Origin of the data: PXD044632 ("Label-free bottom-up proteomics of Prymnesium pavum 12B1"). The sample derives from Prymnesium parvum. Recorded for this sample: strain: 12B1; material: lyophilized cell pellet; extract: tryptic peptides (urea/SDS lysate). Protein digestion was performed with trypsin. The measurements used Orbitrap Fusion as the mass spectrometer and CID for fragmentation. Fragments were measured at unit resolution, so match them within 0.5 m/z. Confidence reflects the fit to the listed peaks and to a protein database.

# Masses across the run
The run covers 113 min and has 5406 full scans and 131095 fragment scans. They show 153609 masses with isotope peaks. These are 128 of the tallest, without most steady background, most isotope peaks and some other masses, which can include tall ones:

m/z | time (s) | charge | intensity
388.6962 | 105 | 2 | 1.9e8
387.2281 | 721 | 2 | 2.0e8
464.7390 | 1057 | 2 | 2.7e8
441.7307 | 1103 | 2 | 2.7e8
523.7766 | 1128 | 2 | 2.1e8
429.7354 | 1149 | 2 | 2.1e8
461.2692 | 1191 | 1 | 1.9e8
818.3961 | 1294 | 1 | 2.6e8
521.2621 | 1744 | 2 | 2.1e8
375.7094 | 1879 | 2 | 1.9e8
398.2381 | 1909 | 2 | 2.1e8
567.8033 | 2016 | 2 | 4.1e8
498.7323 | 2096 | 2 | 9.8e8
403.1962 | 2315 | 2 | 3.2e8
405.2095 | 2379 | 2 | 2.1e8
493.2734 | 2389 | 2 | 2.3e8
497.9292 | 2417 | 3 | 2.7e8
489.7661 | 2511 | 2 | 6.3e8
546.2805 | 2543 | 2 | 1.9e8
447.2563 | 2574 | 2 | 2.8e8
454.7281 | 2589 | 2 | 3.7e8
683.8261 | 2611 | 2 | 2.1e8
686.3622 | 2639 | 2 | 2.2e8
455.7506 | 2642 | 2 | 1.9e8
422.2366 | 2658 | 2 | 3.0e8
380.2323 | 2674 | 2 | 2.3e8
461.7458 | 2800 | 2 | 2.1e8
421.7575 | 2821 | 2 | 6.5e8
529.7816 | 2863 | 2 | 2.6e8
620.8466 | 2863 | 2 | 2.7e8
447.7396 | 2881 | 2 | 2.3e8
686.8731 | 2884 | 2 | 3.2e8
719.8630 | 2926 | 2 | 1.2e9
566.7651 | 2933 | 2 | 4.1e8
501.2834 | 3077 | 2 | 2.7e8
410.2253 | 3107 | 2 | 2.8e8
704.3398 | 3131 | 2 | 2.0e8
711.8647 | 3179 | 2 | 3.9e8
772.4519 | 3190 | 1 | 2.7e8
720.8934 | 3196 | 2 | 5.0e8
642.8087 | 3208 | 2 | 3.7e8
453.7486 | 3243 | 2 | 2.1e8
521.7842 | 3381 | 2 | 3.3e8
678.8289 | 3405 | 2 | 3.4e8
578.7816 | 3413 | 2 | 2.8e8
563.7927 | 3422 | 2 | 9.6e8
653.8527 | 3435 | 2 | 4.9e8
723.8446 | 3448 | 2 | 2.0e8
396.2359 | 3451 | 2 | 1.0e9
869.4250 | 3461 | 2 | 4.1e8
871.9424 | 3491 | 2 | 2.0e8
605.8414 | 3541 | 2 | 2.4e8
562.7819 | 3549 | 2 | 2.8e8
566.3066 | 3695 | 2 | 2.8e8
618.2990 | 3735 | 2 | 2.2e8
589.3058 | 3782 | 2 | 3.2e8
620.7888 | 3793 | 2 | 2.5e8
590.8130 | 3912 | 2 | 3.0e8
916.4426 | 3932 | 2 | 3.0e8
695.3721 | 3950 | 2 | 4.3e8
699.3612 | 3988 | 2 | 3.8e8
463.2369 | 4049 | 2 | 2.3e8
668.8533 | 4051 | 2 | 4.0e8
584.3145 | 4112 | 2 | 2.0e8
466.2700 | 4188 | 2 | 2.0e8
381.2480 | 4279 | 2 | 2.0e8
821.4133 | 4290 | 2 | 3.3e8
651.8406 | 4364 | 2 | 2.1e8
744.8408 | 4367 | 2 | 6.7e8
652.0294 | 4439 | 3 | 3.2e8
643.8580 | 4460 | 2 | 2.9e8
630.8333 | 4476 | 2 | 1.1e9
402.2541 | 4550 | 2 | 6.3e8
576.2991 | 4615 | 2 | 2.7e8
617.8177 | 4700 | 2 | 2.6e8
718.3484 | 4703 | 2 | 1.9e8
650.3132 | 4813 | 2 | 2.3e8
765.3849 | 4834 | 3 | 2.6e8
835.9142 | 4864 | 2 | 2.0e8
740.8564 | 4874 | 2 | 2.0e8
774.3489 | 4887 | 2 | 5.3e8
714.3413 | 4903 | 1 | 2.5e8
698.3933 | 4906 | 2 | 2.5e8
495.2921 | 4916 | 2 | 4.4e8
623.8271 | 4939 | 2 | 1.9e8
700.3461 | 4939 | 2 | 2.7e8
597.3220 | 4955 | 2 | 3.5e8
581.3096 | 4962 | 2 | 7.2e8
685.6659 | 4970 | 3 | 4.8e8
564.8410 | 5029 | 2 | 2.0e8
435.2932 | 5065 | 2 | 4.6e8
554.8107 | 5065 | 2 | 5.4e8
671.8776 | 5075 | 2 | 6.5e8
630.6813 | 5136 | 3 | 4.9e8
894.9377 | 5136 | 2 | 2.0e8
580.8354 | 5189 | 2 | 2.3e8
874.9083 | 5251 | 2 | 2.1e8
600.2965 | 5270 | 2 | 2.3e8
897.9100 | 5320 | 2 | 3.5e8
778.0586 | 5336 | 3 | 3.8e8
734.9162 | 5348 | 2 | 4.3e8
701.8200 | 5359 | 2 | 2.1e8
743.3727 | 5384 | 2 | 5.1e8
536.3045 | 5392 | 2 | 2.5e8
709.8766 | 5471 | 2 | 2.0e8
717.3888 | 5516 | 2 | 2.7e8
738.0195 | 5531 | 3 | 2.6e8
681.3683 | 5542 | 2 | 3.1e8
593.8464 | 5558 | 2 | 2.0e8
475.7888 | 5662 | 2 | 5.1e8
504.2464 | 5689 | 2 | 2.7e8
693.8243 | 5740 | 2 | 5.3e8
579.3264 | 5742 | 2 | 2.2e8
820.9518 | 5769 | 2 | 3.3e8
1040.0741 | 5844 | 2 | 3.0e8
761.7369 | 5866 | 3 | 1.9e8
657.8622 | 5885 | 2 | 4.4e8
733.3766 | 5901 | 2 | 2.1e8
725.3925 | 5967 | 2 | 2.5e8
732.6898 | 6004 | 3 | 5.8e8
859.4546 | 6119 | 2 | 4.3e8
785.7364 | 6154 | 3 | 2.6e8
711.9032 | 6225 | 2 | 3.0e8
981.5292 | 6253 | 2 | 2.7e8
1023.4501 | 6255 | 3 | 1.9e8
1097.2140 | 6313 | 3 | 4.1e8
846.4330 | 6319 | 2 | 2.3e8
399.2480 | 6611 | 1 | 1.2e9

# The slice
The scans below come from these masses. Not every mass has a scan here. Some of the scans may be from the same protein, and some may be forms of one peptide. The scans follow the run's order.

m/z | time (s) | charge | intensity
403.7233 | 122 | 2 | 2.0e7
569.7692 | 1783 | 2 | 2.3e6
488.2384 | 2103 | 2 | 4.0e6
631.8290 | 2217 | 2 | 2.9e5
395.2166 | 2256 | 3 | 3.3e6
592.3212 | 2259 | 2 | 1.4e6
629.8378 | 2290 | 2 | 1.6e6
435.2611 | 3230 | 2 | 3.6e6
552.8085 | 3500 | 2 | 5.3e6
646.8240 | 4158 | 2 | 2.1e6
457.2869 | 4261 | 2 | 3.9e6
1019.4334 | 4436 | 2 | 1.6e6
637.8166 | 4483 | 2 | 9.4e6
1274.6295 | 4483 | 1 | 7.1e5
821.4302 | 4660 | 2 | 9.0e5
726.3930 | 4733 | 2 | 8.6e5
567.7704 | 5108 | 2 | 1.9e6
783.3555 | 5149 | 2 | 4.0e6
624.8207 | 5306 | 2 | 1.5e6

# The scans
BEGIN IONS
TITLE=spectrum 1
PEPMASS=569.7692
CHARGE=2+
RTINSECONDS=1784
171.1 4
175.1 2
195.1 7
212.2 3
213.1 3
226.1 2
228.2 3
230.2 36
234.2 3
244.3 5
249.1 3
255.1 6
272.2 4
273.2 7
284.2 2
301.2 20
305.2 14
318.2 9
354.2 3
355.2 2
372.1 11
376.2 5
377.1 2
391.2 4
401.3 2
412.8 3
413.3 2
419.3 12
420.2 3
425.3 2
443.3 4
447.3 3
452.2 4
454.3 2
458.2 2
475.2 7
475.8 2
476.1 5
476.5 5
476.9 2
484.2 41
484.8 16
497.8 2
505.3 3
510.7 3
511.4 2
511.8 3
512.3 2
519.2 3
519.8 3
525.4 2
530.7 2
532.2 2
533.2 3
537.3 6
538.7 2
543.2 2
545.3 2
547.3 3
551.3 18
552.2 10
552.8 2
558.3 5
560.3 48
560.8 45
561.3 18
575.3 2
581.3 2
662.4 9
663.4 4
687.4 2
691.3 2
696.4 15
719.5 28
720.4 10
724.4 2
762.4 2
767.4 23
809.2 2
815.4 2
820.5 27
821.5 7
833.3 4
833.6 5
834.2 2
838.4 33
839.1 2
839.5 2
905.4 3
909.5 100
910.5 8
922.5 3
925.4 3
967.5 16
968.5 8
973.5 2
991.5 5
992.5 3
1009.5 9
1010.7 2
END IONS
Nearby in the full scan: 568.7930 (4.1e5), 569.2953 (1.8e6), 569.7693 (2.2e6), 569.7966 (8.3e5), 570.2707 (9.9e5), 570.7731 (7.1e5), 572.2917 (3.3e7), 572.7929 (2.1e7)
Putative IDs:
1) TQAAADEFASK (secure)
From: D-xylose 1-dehydrogenase (NADP(+), D-xylono-1,5-lactone-forming) (AB1Y20_015393, A0AB34K0R3)
Interpreted peaks: b2-H2O = 212.2 | b2 = 230.2 | y2 = 234.2 | a3 = 273.2 | b3-NH3 = 284.2 | b3 = 301.2 | y3 = 305.2 | b4-H2O = 354.2 | b4 = 372.1 | b5-H2O = 425.3 | b5 = 443.3 | y4 = 452.2 | b6 = 558.3 | precursor-H2O++ = 560.3 | y5 = 581.3 | b7 = 687.4 | y6 = 696.4 | y7 = 767.4 | y8-H2O = 820.5 | y8 = 838.4 | b9 = 905.4 | y9 = 909.5 | y9 isotope = 910.5 | b10 = 992.5

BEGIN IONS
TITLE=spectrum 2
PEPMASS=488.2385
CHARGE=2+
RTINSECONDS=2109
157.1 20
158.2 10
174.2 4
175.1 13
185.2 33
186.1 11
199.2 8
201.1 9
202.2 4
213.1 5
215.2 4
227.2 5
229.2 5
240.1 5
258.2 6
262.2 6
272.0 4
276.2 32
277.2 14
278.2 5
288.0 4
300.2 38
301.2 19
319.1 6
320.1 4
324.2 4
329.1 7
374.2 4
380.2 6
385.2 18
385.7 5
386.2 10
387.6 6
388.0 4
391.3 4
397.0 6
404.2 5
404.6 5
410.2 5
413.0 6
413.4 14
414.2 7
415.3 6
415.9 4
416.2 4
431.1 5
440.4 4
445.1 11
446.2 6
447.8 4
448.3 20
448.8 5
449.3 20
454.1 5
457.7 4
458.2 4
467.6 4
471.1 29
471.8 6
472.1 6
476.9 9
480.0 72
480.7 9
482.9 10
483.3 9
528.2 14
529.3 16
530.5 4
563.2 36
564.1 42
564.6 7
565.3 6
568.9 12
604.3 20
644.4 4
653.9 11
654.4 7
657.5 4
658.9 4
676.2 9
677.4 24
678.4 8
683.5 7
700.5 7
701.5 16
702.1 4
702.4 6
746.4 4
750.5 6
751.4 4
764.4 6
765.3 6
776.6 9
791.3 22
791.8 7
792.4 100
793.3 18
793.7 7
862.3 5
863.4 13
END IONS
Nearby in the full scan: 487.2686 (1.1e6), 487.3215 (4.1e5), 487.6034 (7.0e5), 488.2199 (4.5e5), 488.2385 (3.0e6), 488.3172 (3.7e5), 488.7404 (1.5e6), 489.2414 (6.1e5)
Putative IDs:
1) LADLDGDTR (secure)
From: Nuclear migration protein nudC (AB1Y20_006413, A0AB34J353)
Interpreted peaks: a2 or y1-H2O = 157.1 | y1 = 175.1 | b2 = 185.2 | y2-H2O = 258.2 | y2 = 276.2 | b3 = 300.2 | y3-NH3 = 374.2 | y3 = 391.3 | b4 = 413.4 | y4 = 448.3 | b5 = 528.2 | y5 = 563.2 | y7 = 791.3

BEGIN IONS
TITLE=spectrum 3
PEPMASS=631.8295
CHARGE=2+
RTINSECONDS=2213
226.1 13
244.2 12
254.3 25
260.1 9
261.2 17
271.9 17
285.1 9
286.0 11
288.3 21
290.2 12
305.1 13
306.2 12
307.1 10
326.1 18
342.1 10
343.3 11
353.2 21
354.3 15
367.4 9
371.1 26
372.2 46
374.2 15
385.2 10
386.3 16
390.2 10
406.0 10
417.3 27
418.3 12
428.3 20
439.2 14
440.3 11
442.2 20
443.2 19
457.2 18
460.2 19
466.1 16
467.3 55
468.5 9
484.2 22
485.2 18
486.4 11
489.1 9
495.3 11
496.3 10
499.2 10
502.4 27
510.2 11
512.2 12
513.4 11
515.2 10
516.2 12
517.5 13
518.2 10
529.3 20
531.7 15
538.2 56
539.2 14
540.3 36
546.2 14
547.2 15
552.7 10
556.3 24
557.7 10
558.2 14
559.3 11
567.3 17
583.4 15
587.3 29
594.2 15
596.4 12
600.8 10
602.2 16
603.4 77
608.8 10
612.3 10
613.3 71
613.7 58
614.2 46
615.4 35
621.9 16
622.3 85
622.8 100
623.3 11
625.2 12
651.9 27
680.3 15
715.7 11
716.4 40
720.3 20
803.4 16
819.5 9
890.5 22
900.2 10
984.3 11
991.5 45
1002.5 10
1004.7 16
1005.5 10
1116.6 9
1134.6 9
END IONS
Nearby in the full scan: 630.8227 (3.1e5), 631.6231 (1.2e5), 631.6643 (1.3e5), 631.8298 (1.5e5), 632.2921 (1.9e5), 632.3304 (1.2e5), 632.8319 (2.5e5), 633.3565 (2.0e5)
Putative IDs:
1) GTITSSTGPSLNK (secure)
From: Voltage-gated hydrogen channel 1 (AB1Y20_018187, A0AB34JMX3)
Interpreted peaks: b3-H2O = 254.3 | y2 = 261.2 | y3 = 374.2 | b5-H2O = 442.2 | b5 = 460.2 | b6-H2O = 529.3 | b6 = 547.2 | y5 = 558.2 | y12++ = 603.4 | y6 = 615.4 | precursor-H2O++ = 622.8 | y7 = 716.4 | y8 = 803.4 | y9 = 890.5 | y10 = 991.5 | b11 = 1002.5 | b12 = 1116.6

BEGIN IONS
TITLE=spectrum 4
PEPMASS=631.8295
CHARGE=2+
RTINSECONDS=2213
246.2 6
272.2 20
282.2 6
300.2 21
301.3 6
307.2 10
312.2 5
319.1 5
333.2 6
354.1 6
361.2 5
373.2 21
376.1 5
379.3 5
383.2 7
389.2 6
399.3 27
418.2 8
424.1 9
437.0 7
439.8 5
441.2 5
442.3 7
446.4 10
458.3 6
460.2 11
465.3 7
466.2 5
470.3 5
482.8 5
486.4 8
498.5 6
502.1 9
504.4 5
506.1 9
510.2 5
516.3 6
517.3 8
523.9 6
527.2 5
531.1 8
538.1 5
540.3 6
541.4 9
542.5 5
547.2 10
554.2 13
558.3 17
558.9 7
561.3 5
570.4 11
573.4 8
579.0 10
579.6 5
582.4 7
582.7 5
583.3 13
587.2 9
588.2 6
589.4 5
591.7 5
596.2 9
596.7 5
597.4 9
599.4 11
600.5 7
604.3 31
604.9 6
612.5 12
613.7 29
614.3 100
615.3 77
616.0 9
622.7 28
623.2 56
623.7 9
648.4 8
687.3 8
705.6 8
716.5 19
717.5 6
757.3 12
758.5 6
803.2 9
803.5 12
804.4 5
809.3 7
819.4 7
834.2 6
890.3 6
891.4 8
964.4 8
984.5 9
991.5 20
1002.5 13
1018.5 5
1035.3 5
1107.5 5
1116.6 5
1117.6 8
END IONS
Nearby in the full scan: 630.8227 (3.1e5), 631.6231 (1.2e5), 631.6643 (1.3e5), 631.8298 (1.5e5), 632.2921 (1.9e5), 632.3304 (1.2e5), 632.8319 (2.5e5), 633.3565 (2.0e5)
Same precursor as scan 3 and at about the same time. Recurring here: that scan's b5, b6, b11, b12, y5, y7, y8 and y10.
Putative IDs:
1) GTITSSTGPSLNK (secure)
From: Voltage-gated hydrogen channel 1 (AB1Y20_018187, A0AB34JMX3)
Interpreted peaks: b3 = 272.2 | b4 = 373.2 | b5 = 460.2 | y5-H2O = 540.3 | b6 = 547.2 | y5 = 558.3 | precursor-H2O++ = 623.2 | b7 = 648.4 | b8-H2O = 687.3 | y7 = 716.5 | y7 isotope = 717.5 | y8 = 803.5 | y8 isotope = 804.4 | b11-H2O = 984.5 | y10 = 991.5 | b11 = 1002.5 | b12 = 1116.6

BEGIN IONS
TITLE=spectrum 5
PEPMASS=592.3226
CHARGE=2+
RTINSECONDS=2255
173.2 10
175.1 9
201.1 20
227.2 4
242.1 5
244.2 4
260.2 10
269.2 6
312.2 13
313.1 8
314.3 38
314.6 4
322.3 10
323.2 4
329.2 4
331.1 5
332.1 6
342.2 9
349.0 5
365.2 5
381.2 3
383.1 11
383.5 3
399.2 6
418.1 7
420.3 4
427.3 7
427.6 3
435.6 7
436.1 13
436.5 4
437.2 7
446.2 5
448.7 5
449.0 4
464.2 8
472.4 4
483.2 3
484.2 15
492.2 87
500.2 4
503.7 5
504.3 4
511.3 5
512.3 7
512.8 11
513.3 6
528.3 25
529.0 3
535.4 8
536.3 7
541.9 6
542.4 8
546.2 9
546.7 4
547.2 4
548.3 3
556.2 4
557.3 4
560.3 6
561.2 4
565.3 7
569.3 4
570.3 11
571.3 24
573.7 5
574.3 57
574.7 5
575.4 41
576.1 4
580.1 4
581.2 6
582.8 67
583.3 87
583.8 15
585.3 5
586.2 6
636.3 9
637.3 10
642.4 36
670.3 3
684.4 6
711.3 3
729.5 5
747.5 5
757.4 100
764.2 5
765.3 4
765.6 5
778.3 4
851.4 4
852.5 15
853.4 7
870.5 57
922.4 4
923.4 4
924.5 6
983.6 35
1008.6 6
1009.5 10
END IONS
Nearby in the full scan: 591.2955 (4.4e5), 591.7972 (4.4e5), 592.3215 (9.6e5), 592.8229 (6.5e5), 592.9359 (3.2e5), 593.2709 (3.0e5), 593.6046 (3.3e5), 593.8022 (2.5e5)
Putative IDs:
1) TVLIDASTAHR (secure)
From: Semialdehyde dehydrogenase NAD-binding domain-containing protein (AB1Y20_015396, A0AB34K1D2)
Interpreted peaks: a2 = 173.2 | y1 = 175.1 | b2 = 201.1 | y2 = 312.2 | b3 = 314.3 | y3-H2O = 365.2 | y3 = 383.1 | b4 = 427.3 | y4 = 484.2 | y9++ = 492.2 | b5 = 542.4 | y5 = 571.3 | precursor-H2O++ = 583.3 | y6 = 642.4 | y7 = 757.4 | y8-H2O = 852.5 | y8 = 870.5 | y9 = 983.6 | b10 = 1009.5

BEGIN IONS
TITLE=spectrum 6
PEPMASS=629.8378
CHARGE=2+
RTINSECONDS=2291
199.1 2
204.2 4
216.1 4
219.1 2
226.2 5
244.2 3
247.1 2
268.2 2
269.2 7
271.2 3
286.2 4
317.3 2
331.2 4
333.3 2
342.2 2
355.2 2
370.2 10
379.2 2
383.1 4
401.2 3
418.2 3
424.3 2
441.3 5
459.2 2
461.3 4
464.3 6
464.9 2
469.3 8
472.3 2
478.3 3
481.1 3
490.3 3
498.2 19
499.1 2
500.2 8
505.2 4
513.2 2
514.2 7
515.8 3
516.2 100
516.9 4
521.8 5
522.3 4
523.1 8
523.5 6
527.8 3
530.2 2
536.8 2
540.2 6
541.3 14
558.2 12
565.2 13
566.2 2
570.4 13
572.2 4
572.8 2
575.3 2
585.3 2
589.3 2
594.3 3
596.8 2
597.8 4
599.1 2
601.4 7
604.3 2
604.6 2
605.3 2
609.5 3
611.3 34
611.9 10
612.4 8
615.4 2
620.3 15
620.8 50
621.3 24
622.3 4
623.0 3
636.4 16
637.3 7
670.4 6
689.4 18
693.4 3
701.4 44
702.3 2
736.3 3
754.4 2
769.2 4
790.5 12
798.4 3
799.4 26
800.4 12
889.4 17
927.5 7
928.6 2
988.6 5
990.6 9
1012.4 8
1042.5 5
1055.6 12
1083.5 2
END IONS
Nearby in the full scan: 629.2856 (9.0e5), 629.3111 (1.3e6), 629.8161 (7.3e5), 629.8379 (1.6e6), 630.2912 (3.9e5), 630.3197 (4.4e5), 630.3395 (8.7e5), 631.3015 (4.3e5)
Putative IDs:
1) GAAAVVTGGNSGIGK (secure)
From: Protochlorophyllide reductase (AB1Y20_013507, A0AB34IIT8)
Interpreted peaks: y2 = 204.2 | b4 = 271.2 | y3 = 317.3 | a5 = 342.2 | b5 = 370.2 | a6 = 441.3 | y5 = 461.3 | b6 = 469.3 | y6-NH3 = 558.2 | b7 = 570.4 | y6 = 575.3 | b8-H2O = 609.5 | y7-NH3 = 615.4 | precursor-H2O++ = 620.8 | y8 = 689.4 | y9 = 790.5 | b10 = 798.4 | y10 = 889.4 | y11 = 988.6 | b13 = 1055.6

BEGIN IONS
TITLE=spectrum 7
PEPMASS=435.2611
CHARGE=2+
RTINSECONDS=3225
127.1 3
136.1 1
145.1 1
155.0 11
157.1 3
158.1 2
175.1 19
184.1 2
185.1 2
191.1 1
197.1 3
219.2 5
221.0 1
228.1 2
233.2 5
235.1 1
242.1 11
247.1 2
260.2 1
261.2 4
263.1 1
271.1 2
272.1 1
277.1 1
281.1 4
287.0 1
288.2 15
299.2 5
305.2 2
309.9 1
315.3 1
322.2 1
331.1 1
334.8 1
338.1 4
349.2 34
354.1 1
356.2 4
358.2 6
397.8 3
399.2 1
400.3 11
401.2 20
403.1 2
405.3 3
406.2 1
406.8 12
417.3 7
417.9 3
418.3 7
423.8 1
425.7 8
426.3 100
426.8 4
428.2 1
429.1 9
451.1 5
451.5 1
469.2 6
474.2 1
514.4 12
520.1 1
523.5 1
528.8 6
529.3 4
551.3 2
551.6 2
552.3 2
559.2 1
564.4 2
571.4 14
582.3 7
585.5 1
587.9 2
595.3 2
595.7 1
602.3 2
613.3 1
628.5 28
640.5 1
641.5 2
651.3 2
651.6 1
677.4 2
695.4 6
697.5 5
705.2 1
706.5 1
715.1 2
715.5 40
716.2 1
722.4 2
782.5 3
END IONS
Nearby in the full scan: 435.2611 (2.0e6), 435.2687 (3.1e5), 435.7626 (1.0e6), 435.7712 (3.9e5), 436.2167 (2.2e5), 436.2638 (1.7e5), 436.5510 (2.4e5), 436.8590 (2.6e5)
Putative IDs:
1) GPSGGLLLR (secure)
From: UTP--glucose-1-phosphate uridylyltransferase (AB1Y20_019227, A0AB34JU16)
Interpreted peaks: a2 = 127.1 | b2 = 155.0 | y1-H2O = 157.1 | y1 = 175.1 | b3 = 242.1 | b4-H2O = 281.1 | y2 = 288.2 | b4 = 299.2 | b5-H2O = 338.1 | y7-H2O++ = 349.2 | b5 = 356.2 | y7++ = 358.2 | y3 = 401.2 | y8++ = 406.8 | precursor-H2O++ = 426.3 | b6 = 469.2 | y4 = 514.4 | y5 = 571.4 | b7 = 582.3 | y6 = 628.5 | b8 = 695.4 | y7-H2O = 697.5 | y7 = 715.5

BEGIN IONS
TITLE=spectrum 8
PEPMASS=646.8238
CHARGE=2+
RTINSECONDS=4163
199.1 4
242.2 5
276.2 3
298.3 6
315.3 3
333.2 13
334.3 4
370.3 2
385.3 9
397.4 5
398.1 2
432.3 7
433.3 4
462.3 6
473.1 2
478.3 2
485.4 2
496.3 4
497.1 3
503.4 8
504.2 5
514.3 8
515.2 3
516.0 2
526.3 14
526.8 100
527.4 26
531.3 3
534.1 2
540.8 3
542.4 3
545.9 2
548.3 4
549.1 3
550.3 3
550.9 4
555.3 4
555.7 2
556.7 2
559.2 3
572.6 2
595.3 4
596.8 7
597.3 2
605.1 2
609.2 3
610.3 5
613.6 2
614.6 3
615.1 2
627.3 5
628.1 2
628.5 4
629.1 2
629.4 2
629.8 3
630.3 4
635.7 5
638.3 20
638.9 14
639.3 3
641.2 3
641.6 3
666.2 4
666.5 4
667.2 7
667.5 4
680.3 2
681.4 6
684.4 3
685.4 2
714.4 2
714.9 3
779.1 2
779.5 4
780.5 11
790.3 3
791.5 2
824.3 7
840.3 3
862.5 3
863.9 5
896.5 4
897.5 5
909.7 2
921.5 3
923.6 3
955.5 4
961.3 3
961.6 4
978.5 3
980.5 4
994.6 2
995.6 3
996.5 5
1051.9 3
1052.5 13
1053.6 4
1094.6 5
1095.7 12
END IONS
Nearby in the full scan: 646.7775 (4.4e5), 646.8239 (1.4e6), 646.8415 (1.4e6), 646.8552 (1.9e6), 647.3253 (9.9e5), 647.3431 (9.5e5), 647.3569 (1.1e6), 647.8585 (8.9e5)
Putative IDs:
1) TPDAELYAVASR (secure)
From: D-xylose 1-dehydrogenase (NADP(+), D-xylono-1,5-lactone-forming) (AB1Y20_015393, A0AB34K0R3)
Interpreted peaks: b2 = 199.1 | y3 = 333.2 | b4 = 385.3 | y4 = 432.3 | b5-H2O = 496.3 | y5 = 503.4 | b5 = 514.3 | b5 isotope = 515.2 | b6 = 627.3 | b6 isotope = 628.1 | y7 = 779.5 | b7 = 790.3 | b7 isotope = 791.5 | y10 = 1094.6

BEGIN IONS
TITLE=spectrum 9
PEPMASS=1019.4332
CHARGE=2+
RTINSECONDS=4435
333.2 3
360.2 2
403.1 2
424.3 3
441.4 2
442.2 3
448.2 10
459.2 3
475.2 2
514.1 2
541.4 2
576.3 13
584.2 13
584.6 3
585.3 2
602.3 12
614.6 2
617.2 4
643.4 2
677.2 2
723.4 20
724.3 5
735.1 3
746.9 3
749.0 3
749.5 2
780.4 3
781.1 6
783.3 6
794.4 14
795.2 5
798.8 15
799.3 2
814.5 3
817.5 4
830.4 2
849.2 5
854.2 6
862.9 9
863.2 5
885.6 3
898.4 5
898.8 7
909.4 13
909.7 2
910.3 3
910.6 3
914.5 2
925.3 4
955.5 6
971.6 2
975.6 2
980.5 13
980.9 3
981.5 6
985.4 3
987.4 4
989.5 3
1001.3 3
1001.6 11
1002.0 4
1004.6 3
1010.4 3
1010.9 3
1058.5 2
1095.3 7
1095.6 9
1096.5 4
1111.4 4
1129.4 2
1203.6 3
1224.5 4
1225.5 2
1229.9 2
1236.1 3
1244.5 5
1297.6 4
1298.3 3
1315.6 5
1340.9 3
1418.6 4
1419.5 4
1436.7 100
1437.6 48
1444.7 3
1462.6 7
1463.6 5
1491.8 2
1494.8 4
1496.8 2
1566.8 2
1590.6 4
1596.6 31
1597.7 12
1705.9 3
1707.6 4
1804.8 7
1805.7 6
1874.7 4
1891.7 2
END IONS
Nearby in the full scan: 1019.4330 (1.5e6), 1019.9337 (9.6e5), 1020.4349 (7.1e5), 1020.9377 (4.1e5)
Putative IDs:
1) ELAQC[+57.0215]PDEDADAFQDVSK (secure)
From: UTP--glucose-1-phosphate uridylyltransferase (AB1Y20_019227, A0AB34JU16)
Interpreted peaks: y3 = 333.2 | b4-H2O = 424.3 | b4 = 442.2 | y4 = 448.2 | y5 = 576.3 | b5-H2O = 584.2 | b5 = 602.3 | y6 = 723.4 | y6 isotope = 724.3 | y7 = 794.4 | y14++ = 798.8 | y15++ = 862.9 | y16++ = 898.4 | y8 = 909.4 | b8-H2O = 925.3 | y9 = 980.5 | b9 = 1058.5 | y10 = 1095.6 | y10 isotope = 1096.5 | b10-H2O = 1111.4 | b10 = 1129.4 | y11 = 1224.5 | y11 isotope = 1225.5 | b11 = 1244.5 | b12-H2O = 1297.6 | b12 = 1315.6 | y13-H2O = 1418.6 | y13-H2O isotope = 1419.5 | y13 = 1436.7 | y13 isotope = 1437.6 | b13-H2O = 1444.7 | b13 = 1462.6 | b13 isotope = 1463.6 | b14 = 1590.6 | y14 = 1596.6 | y14 isotope = 1597.7 | b16 = 1804.8 | b16 isotope = 1805.7 | b17 = 1891.7

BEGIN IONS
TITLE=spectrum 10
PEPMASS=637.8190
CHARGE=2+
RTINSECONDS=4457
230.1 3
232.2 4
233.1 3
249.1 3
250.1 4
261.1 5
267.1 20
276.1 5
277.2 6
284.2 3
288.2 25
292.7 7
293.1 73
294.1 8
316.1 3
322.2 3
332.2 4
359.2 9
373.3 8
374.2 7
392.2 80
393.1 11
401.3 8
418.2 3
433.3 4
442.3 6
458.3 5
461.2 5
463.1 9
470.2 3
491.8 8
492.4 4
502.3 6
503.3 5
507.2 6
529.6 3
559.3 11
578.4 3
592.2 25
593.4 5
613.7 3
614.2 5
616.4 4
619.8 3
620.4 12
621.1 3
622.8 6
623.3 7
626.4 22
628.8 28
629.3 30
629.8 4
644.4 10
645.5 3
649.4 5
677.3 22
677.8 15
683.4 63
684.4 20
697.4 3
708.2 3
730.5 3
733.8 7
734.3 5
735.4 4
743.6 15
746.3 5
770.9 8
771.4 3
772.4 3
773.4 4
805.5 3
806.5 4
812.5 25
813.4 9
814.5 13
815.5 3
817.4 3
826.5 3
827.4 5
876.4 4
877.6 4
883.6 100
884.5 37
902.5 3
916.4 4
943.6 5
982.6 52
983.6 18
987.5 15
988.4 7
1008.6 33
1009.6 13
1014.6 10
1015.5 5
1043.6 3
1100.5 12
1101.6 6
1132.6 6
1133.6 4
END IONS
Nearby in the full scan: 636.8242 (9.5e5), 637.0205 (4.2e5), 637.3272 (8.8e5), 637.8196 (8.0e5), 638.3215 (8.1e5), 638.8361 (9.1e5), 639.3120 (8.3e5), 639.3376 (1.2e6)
Putative IDs:
1) MEAEGLDAVAIR (secure)
From: UTP--glucose-1-phosphate uridylyltransferase (AB1Y20_019227, A0AB34JU16)
Interpreted peaks: b2 = 261.1 | y2 = 288.2 | b3 = 332.2 | y3 = 359.2 | y4 = 458.3 | b4 = 461.2 | y6-H2O = 626.4 | precursor-H2O++ = 628.8 | y6 = 644.4 | y6 isotope = 645.5 | b7 = 746.3 | y8 = 814.5 | y8 isotope = 815.5 | b8 = 817.4 | b9 = 916.4 | y9 = 943.6 | b10 = 987.5 | b10 isotope = 988.4 | y10 = 1014.6 | y10 isotope = 1015.5 | b11 = 1100.5 | b11 isotope = 1101.6

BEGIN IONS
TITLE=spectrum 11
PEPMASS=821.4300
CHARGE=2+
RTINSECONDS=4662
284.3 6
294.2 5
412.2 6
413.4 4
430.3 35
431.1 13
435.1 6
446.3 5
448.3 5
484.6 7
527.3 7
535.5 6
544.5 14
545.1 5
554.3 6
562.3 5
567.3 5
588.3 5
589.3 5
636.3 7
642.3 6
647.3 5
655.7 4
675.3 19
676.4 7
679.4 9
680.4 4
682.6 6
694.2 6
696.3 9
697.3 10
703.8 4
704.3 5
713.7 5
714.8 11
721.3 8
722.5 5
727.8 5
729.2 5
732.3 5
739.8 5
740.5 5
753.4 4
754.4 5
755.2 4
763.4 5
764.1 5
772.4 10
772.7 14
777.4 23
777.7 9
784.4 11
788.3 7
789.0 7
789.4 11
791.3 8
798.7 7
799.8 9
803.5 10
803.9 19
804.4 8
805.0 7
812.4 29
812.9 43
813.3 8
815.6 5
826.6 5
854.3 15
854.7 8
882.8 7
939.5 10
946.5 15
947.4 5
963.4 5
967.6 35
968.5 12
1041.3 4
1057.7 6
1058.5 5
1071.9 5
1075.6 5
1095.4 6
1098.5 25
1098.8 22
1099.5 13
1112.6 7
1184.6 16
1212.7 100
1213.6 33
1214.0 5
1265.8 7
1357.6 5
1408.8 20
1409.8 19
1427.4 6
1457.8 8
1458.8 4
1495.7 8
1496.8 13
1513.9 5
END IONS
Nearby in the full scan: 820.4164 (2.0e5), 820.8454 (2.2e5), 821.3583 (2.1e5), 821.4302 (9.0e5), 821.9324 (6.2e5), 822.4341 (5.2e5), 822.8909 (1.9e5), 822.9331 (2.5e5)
Putative IDs: unidentified

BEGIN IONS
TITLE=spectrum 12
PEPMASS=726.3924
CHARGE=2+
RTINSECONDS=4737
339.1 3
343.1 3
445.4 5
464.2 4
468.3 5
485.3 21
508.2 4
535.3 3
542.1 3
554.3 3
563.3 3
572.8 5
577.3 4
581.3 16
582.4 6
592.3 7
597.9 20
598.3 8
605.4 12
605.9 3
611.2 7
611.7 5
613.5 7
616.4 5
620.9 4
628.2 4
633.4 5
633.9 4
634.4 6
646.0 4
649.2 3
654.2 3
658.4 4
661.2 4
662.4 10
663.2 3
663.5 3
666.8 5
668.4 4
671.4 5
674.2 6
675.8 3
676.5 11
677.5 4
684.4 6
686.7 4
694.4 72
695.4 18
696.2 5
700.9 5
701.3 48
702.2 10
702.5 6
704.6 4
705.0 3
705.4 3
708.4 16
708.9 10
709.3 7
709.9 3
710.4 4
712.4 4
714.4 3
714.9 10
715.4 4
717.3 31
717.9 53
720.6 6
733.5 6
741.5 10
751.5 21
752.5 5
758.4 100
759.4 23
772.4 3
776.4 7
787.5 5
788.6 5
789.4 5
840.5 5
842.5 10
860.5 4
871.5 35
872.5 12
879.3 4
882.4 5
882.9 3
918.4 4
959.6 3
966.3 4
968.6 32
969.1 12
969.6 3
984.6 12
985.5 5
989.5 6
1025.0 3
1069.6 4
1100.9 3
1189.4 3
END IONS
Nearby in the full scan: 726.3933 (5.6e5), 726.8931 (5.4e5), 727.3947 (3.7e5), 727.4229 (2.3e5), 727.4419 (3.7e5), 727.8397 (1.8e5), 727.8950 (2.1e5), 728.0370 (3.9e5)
Putative IDs:
1) ADAPLLLGPSNVER (probable)
From: mRNA (2'-O-methyladenosine-N(6)-)-methyltransferase (AB1Y20_017232, A0AB34I7F5)
Interpreted peaks: b5 = 468.3 | b6-H2O = 563.3 | b6 = 581.3 | b6 isotope = 582.4 | y11++ = 597.9 | b7-H2O = 676.5 | b7-H2O isotope = 677.5 | y6-NH3 = 684.4 | b7 = 694.4 | b7 isotope = 695.4 | y6 = 701.3 | y6 isotope = 702.2 | precursor-H2O++ = 717.3 | b8-H2O = 733.5 | b8 = 751.5 | b8 isotope = 752.5 | y7 = 758.4 | y7 isotope = 759.4 | y8 = 871.5 | y8 isotope = 872.5 | y9 = 984.6 | y9 isotope = 985.5

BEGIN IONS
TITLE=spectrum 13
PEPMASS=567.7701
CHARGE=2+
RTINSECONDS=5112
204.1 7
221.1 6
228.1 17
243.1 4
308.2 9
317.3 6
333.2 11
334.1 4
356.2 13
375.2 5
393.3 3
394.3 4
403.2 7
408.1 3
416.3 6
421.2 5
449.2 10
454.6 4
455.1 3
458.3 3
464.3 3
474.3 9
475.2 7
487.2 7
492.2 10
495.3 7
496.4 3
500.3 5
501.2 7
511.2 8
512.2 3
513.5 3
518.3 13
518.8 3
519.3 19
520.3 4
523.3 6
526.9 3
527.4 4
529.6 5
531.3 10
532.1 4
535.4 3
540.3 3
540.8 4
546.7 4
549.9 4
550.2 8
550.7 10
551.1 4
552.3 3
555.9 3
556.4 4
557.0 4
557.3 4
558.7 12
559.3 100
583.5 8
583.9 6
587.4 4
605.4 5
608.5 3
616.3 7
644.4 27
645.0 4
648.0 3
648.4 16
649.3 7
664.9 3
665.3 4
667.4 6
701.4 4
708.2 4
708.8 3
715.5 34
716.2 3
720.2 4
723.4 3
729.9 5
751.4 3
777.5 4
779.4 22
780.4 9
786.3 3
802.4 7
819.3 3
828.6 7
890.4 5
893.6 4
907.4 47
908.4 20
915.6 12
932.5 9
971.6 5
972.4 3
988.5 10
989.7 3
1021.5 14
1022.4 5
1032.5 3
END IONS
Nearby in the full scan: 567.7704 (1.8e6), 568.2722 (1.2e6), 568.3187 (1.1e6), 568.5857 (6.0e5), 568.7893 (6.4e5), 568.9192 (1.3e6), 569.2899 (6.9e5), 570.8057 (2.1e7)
Putative IDs:
1) INQMEWWK (secure)
From: Nuclear migration protein nudC (AB1Y20_006413, A0AB34J353)
Interpreted peaks: b2 = 228.1 | y2 = 333.2 | b3 = 356.2 | b4 = 487.2 | y3 = 519.3 | y3 isotope = 520.3 | precursor-H2O++ = 558.7 | b5 = 616.3 | y4 = 648.4 | y4 isotope = 649.3 | y5 = 779.4 | y5 isotope = 780.4 | b6 = 802.4 | y6-NH3 = 890.4 | y6 = 907.4 | y6 isotope = 908.4 | b7 = 988.5 | y7 = 1021.5 | y7 isotope = 1022.4

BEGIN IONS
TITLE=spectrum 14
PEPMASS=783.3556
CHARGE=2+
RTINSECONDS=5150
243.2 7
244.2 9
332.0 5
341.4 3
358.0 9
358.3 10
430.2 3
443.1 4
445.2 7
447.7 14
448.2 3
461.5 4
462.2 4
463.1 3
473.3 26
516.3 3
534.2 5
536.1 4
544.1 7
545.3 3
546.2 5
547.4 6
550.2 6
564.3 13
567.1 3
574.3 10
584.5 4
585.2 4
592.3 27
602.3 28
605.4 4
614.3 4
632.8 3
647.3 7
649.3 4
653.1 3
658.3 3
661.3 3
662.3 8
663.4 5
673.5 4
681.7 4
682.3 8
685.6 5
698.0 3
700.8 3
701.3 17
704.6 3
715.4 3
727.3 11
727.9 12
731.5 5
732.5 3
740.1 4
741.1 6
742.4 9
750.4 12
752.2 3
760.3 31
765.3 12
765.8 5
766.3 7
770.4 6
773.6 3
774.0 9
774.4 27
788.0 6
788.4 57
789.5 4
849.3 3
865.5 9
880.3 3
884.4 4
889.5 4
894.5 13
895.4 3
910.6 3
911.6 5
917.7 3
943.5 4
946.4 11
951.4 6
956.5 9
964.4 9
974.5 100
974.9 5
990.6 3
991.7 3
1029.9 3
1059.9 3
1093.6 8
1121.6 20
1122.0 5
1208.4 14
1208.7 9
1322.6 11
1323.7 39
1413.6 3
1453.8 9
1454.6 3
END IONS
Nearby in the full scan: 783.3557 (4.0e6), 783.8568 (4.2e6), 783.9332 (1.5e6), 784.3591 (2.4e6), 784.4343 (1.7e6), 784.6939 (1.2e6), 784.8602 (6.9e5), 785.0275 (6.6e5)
Putative IDs:
1) LEDSFWSVEDNPK (secure)
From: Nuclear migration protein nudC (AB1Y20_006413, A0AB34J353)
Interpreted peaks: b2 = 243.2 | y2 = 244.2 | y3 or b3 = 358.3 | b4 = 445.2 | y4 = 473.3 | a5 = 564.3 | b5-H2O = 574.3 | b5 = 592.3 | y5 = 602.3 | y6 = 701.3 | a6 = 750.4 | b6-H2O = 760.3 | y7-H2O = 770.4 | precursor-H2O++ = 774.4 | y7 = 788.4 | y7 isotope = 789.5 | b7 = 865.5 | b8-H2O = 946.4 | y8-H2O = 956.5 | b8 = 964.4 | y8 = 974.5 | b9 = 1093.6 | y9 = 1121.6 | y10 = 1208.7 | b11 = 1322.6 | y11 = 1323.7

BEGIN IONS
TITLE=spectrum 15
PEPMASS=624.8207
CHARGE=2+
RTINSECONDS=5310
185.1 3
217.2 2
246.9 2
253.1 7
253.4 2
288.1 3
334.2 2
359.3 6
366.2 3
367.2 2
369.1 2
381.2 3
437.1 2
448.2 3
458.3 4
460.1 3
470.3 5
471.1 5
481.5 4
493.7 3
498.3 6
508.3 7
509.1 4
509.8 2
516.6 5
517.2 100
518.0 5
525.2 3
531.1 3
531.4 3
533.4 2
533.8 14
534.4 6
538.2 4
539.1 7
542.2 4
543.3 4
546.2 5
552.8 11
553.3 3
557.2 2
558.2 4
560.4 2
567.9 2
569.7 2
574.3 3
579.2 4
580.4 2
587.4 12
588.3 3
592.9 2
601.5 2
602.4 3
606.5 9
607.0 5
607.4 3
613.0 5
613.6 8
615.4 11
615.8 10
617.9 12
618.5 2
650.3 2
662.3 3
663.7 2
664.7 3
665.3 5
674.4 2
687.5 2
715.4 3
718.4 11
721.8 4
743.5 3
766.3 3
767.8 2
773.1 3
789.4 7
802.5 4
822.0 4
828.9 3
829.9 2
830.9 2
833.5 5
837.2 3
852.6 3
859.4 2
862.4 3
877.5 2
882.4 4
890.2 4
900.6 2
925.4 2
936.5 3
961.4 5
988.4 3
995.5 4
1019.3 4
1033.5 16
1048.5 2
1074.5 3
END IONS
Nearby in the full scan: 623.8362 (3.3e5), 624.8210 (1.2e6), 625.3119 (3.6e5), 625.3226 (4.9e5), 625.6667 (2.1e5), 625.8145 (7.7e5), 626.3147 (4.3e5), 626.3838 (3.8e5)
Putative IDs:
1) SGAPFAMEVALR (secure)
From: UTP--glucose-1-phosphate uridylyltransferase (AB1Y20_019227, A0AB34JU16)
Interpreted peaks: y3 = 359.3 | y4 = 458.3 | y9++ = 517.2 | b6 = 531.4 | y10++ = 552.8 | y5 = 587.4 | y5 isotope = 588.3 | precursor-H2O++ = 615.8 | b7 = 662.3 | y6 = 718.4 | y7 = 789.4 | y8 = 936.5 | b10 = 961.4 | y9 = 1033.5 | b11 = 1074.5

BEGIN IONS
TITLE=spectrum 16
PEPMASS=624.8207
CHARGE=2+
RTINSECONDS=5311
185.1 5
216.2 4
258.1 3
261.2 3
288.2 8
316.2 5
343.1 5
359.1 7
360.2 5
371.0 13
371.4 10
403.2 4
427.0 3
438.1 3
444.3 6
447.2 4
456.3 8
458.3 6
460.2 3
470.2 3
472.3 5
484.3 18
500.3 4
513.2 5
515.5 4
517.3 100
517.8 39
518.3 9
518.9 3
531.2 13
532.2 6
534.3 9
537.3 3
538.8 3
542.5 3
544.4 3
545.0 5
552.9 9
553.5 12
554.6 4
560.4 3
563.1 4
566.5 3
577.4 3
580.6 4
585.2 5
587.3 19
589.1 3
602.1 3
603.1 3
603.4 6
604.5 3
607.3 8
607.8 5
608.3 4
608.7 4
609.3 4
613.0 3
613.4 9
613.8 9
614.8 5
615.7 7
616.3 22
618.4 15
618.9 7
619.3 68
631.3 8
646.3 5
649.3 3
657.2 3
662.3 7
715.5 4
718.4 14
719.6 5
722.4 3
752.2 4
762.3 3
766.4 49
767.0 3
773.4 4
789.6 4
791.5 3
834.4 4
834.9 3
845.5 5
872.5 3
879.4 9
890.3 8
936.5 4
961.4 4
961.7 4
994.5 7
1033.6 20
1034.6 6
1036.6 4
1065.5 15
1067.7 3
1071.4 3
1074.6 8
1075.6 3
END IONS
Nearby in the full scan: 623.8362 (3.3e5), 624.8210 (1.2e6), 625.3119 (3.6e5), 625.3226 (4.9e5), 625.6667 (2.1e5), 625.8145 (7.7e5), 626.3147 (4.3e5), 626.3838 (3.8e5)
Same precursor as scan 15 and at about the same time. Shared peaks include scan 15's b11, y4, y5, y6, y8, y9, y9++ and y10++.
Putative IDs:
1) SGAPFAMEVALR (secure)
From: UTP--glucose-1-phosphate uridylyltransferase (AB1Y20_019227, A0AB34JU16)
Interpreted peaks: b3 = 216.2 | y2 = 288.2 | y4 = 458.3 | b5 = 460.2 | b6-H2O = 513.2 | y9++ = 517.3 | b6 = 531.2 | b6 isotope = 532.2 | y10++ = 552.9 | y5 = 587.3 | b7 = 662.3 | y6 = 718.4 | y6 isotope = 719.6 | b8-H2O = 773.4 | y8 = 936.5 | b10 = 961.4 | y9 = 1033.6 | y9 isotope = 1034.6 | b11 = 1074.6 | b11 isotope = 1075.6

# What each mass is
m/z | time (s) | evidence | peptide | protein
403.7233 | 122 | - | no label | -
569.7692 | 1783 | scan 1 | TQAAADEFASK | D-xylose 1-dehydrogenase (NADP(+), D-xylono-1,5-lactone-forming) (A0AB34K0R3)
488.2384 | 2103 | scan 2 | LADLDGDTR | Nuclear migration protein nudC (A0AB34J353)
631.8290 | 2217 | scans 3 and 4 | GTITSSTGPSLNK | Voltage-gated hydrogen channel 1 (A0AB34JMX3)
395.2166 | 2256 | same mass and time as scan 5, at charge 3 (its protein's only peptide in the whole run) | TVLIDASTAHR | Semialdehyde dehydrogenase NAD-binding domain-containing protein (A0AB34K1D2) (rests on one peptide)
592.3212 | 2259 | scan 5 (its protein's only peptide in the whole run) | TVLIDASTAHR | Semialdehyde dehydrogenase NAD-binding domain-containing protein (A0AB34K1D2) (rests on one peptide)
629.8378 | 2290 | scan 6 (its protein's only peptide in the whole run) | GAAAVVTGGNSGIGK | Protochlorophyllide reductase (A0AB34IIT8) (rests on one peptide)
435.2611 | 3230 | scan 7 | GPSGGLLLR | UTP--glucose-1-phosphate uridylyltransferase (A0AB34JU16)
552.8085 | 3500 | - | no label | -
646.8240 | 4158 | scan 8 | TPDAELYAVASR | D-xylose 1-dehydrogenase (NADP(+), D-xylono-1,5-lactone-forming) (A0AB34K0R3)
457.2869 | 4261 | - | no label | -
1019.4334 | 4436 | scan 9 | ELAQC[+57.0215]PDEDADAFQDVSK | UTP--glucose-1-phosphate uridylyltransferase (A0AB34JU16)
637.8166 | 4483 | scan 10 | MEAEGLDAVAIR | UTP--glucose-1-phosphate uridylyltransferase (A0AB34JU16)
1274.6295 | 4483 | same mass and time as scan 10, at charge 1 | MEAEGLDAVAIR | UTP--glucose-1-phosphate uridylyltransferase (A0AB34JU16)
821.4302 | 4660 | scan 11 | no label | -
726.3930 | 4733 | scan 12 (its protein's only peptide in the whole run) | ADAPLLLGPSNVER | mRNA (2'-O-methyladenosine-N(6)-)-methyltransferase (A0AB34I7F5) (rests on one peptide)
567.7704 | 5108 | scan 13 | INQMEWWK | Nuclear migration protein nudC (A0AB34J353)
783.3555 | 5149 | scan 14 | LEDSFWSVEDNPK | Nuclear migration protein nudC (A0AB34J353)
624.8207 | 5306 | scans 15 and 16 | SGAPFAMEVALR | UTP--glucose-1-phosphate uridylyltransferase (A0AB34JU16)

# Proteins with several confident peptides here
- Scans 1 and 8: 2 peptides of D-xylose 1-dehydrogenase (NADP(+), D-xylono-1,5-lactone-forming) (AB1Y20_015393, A0AB34K0R3). These scans cover residues 23-45 of its 350 residues.
- Scans 2, 13 and 14: 3 peptides of Nuclear migration protein nudC (AB1Y20_006413, A0AB34J353). These scans cover residues 207-219, 232-239 and 260-268 of its 315 residues.
- Scans 7, 9, 10, 15 and 16: 4 peptides of UTP--glucose-1-phosphate uridylyltransferase (AB1Y20_019227, A0AB34JU16). These scans cover residues 69-80, 284-295 and 308-334 of its 519 residues.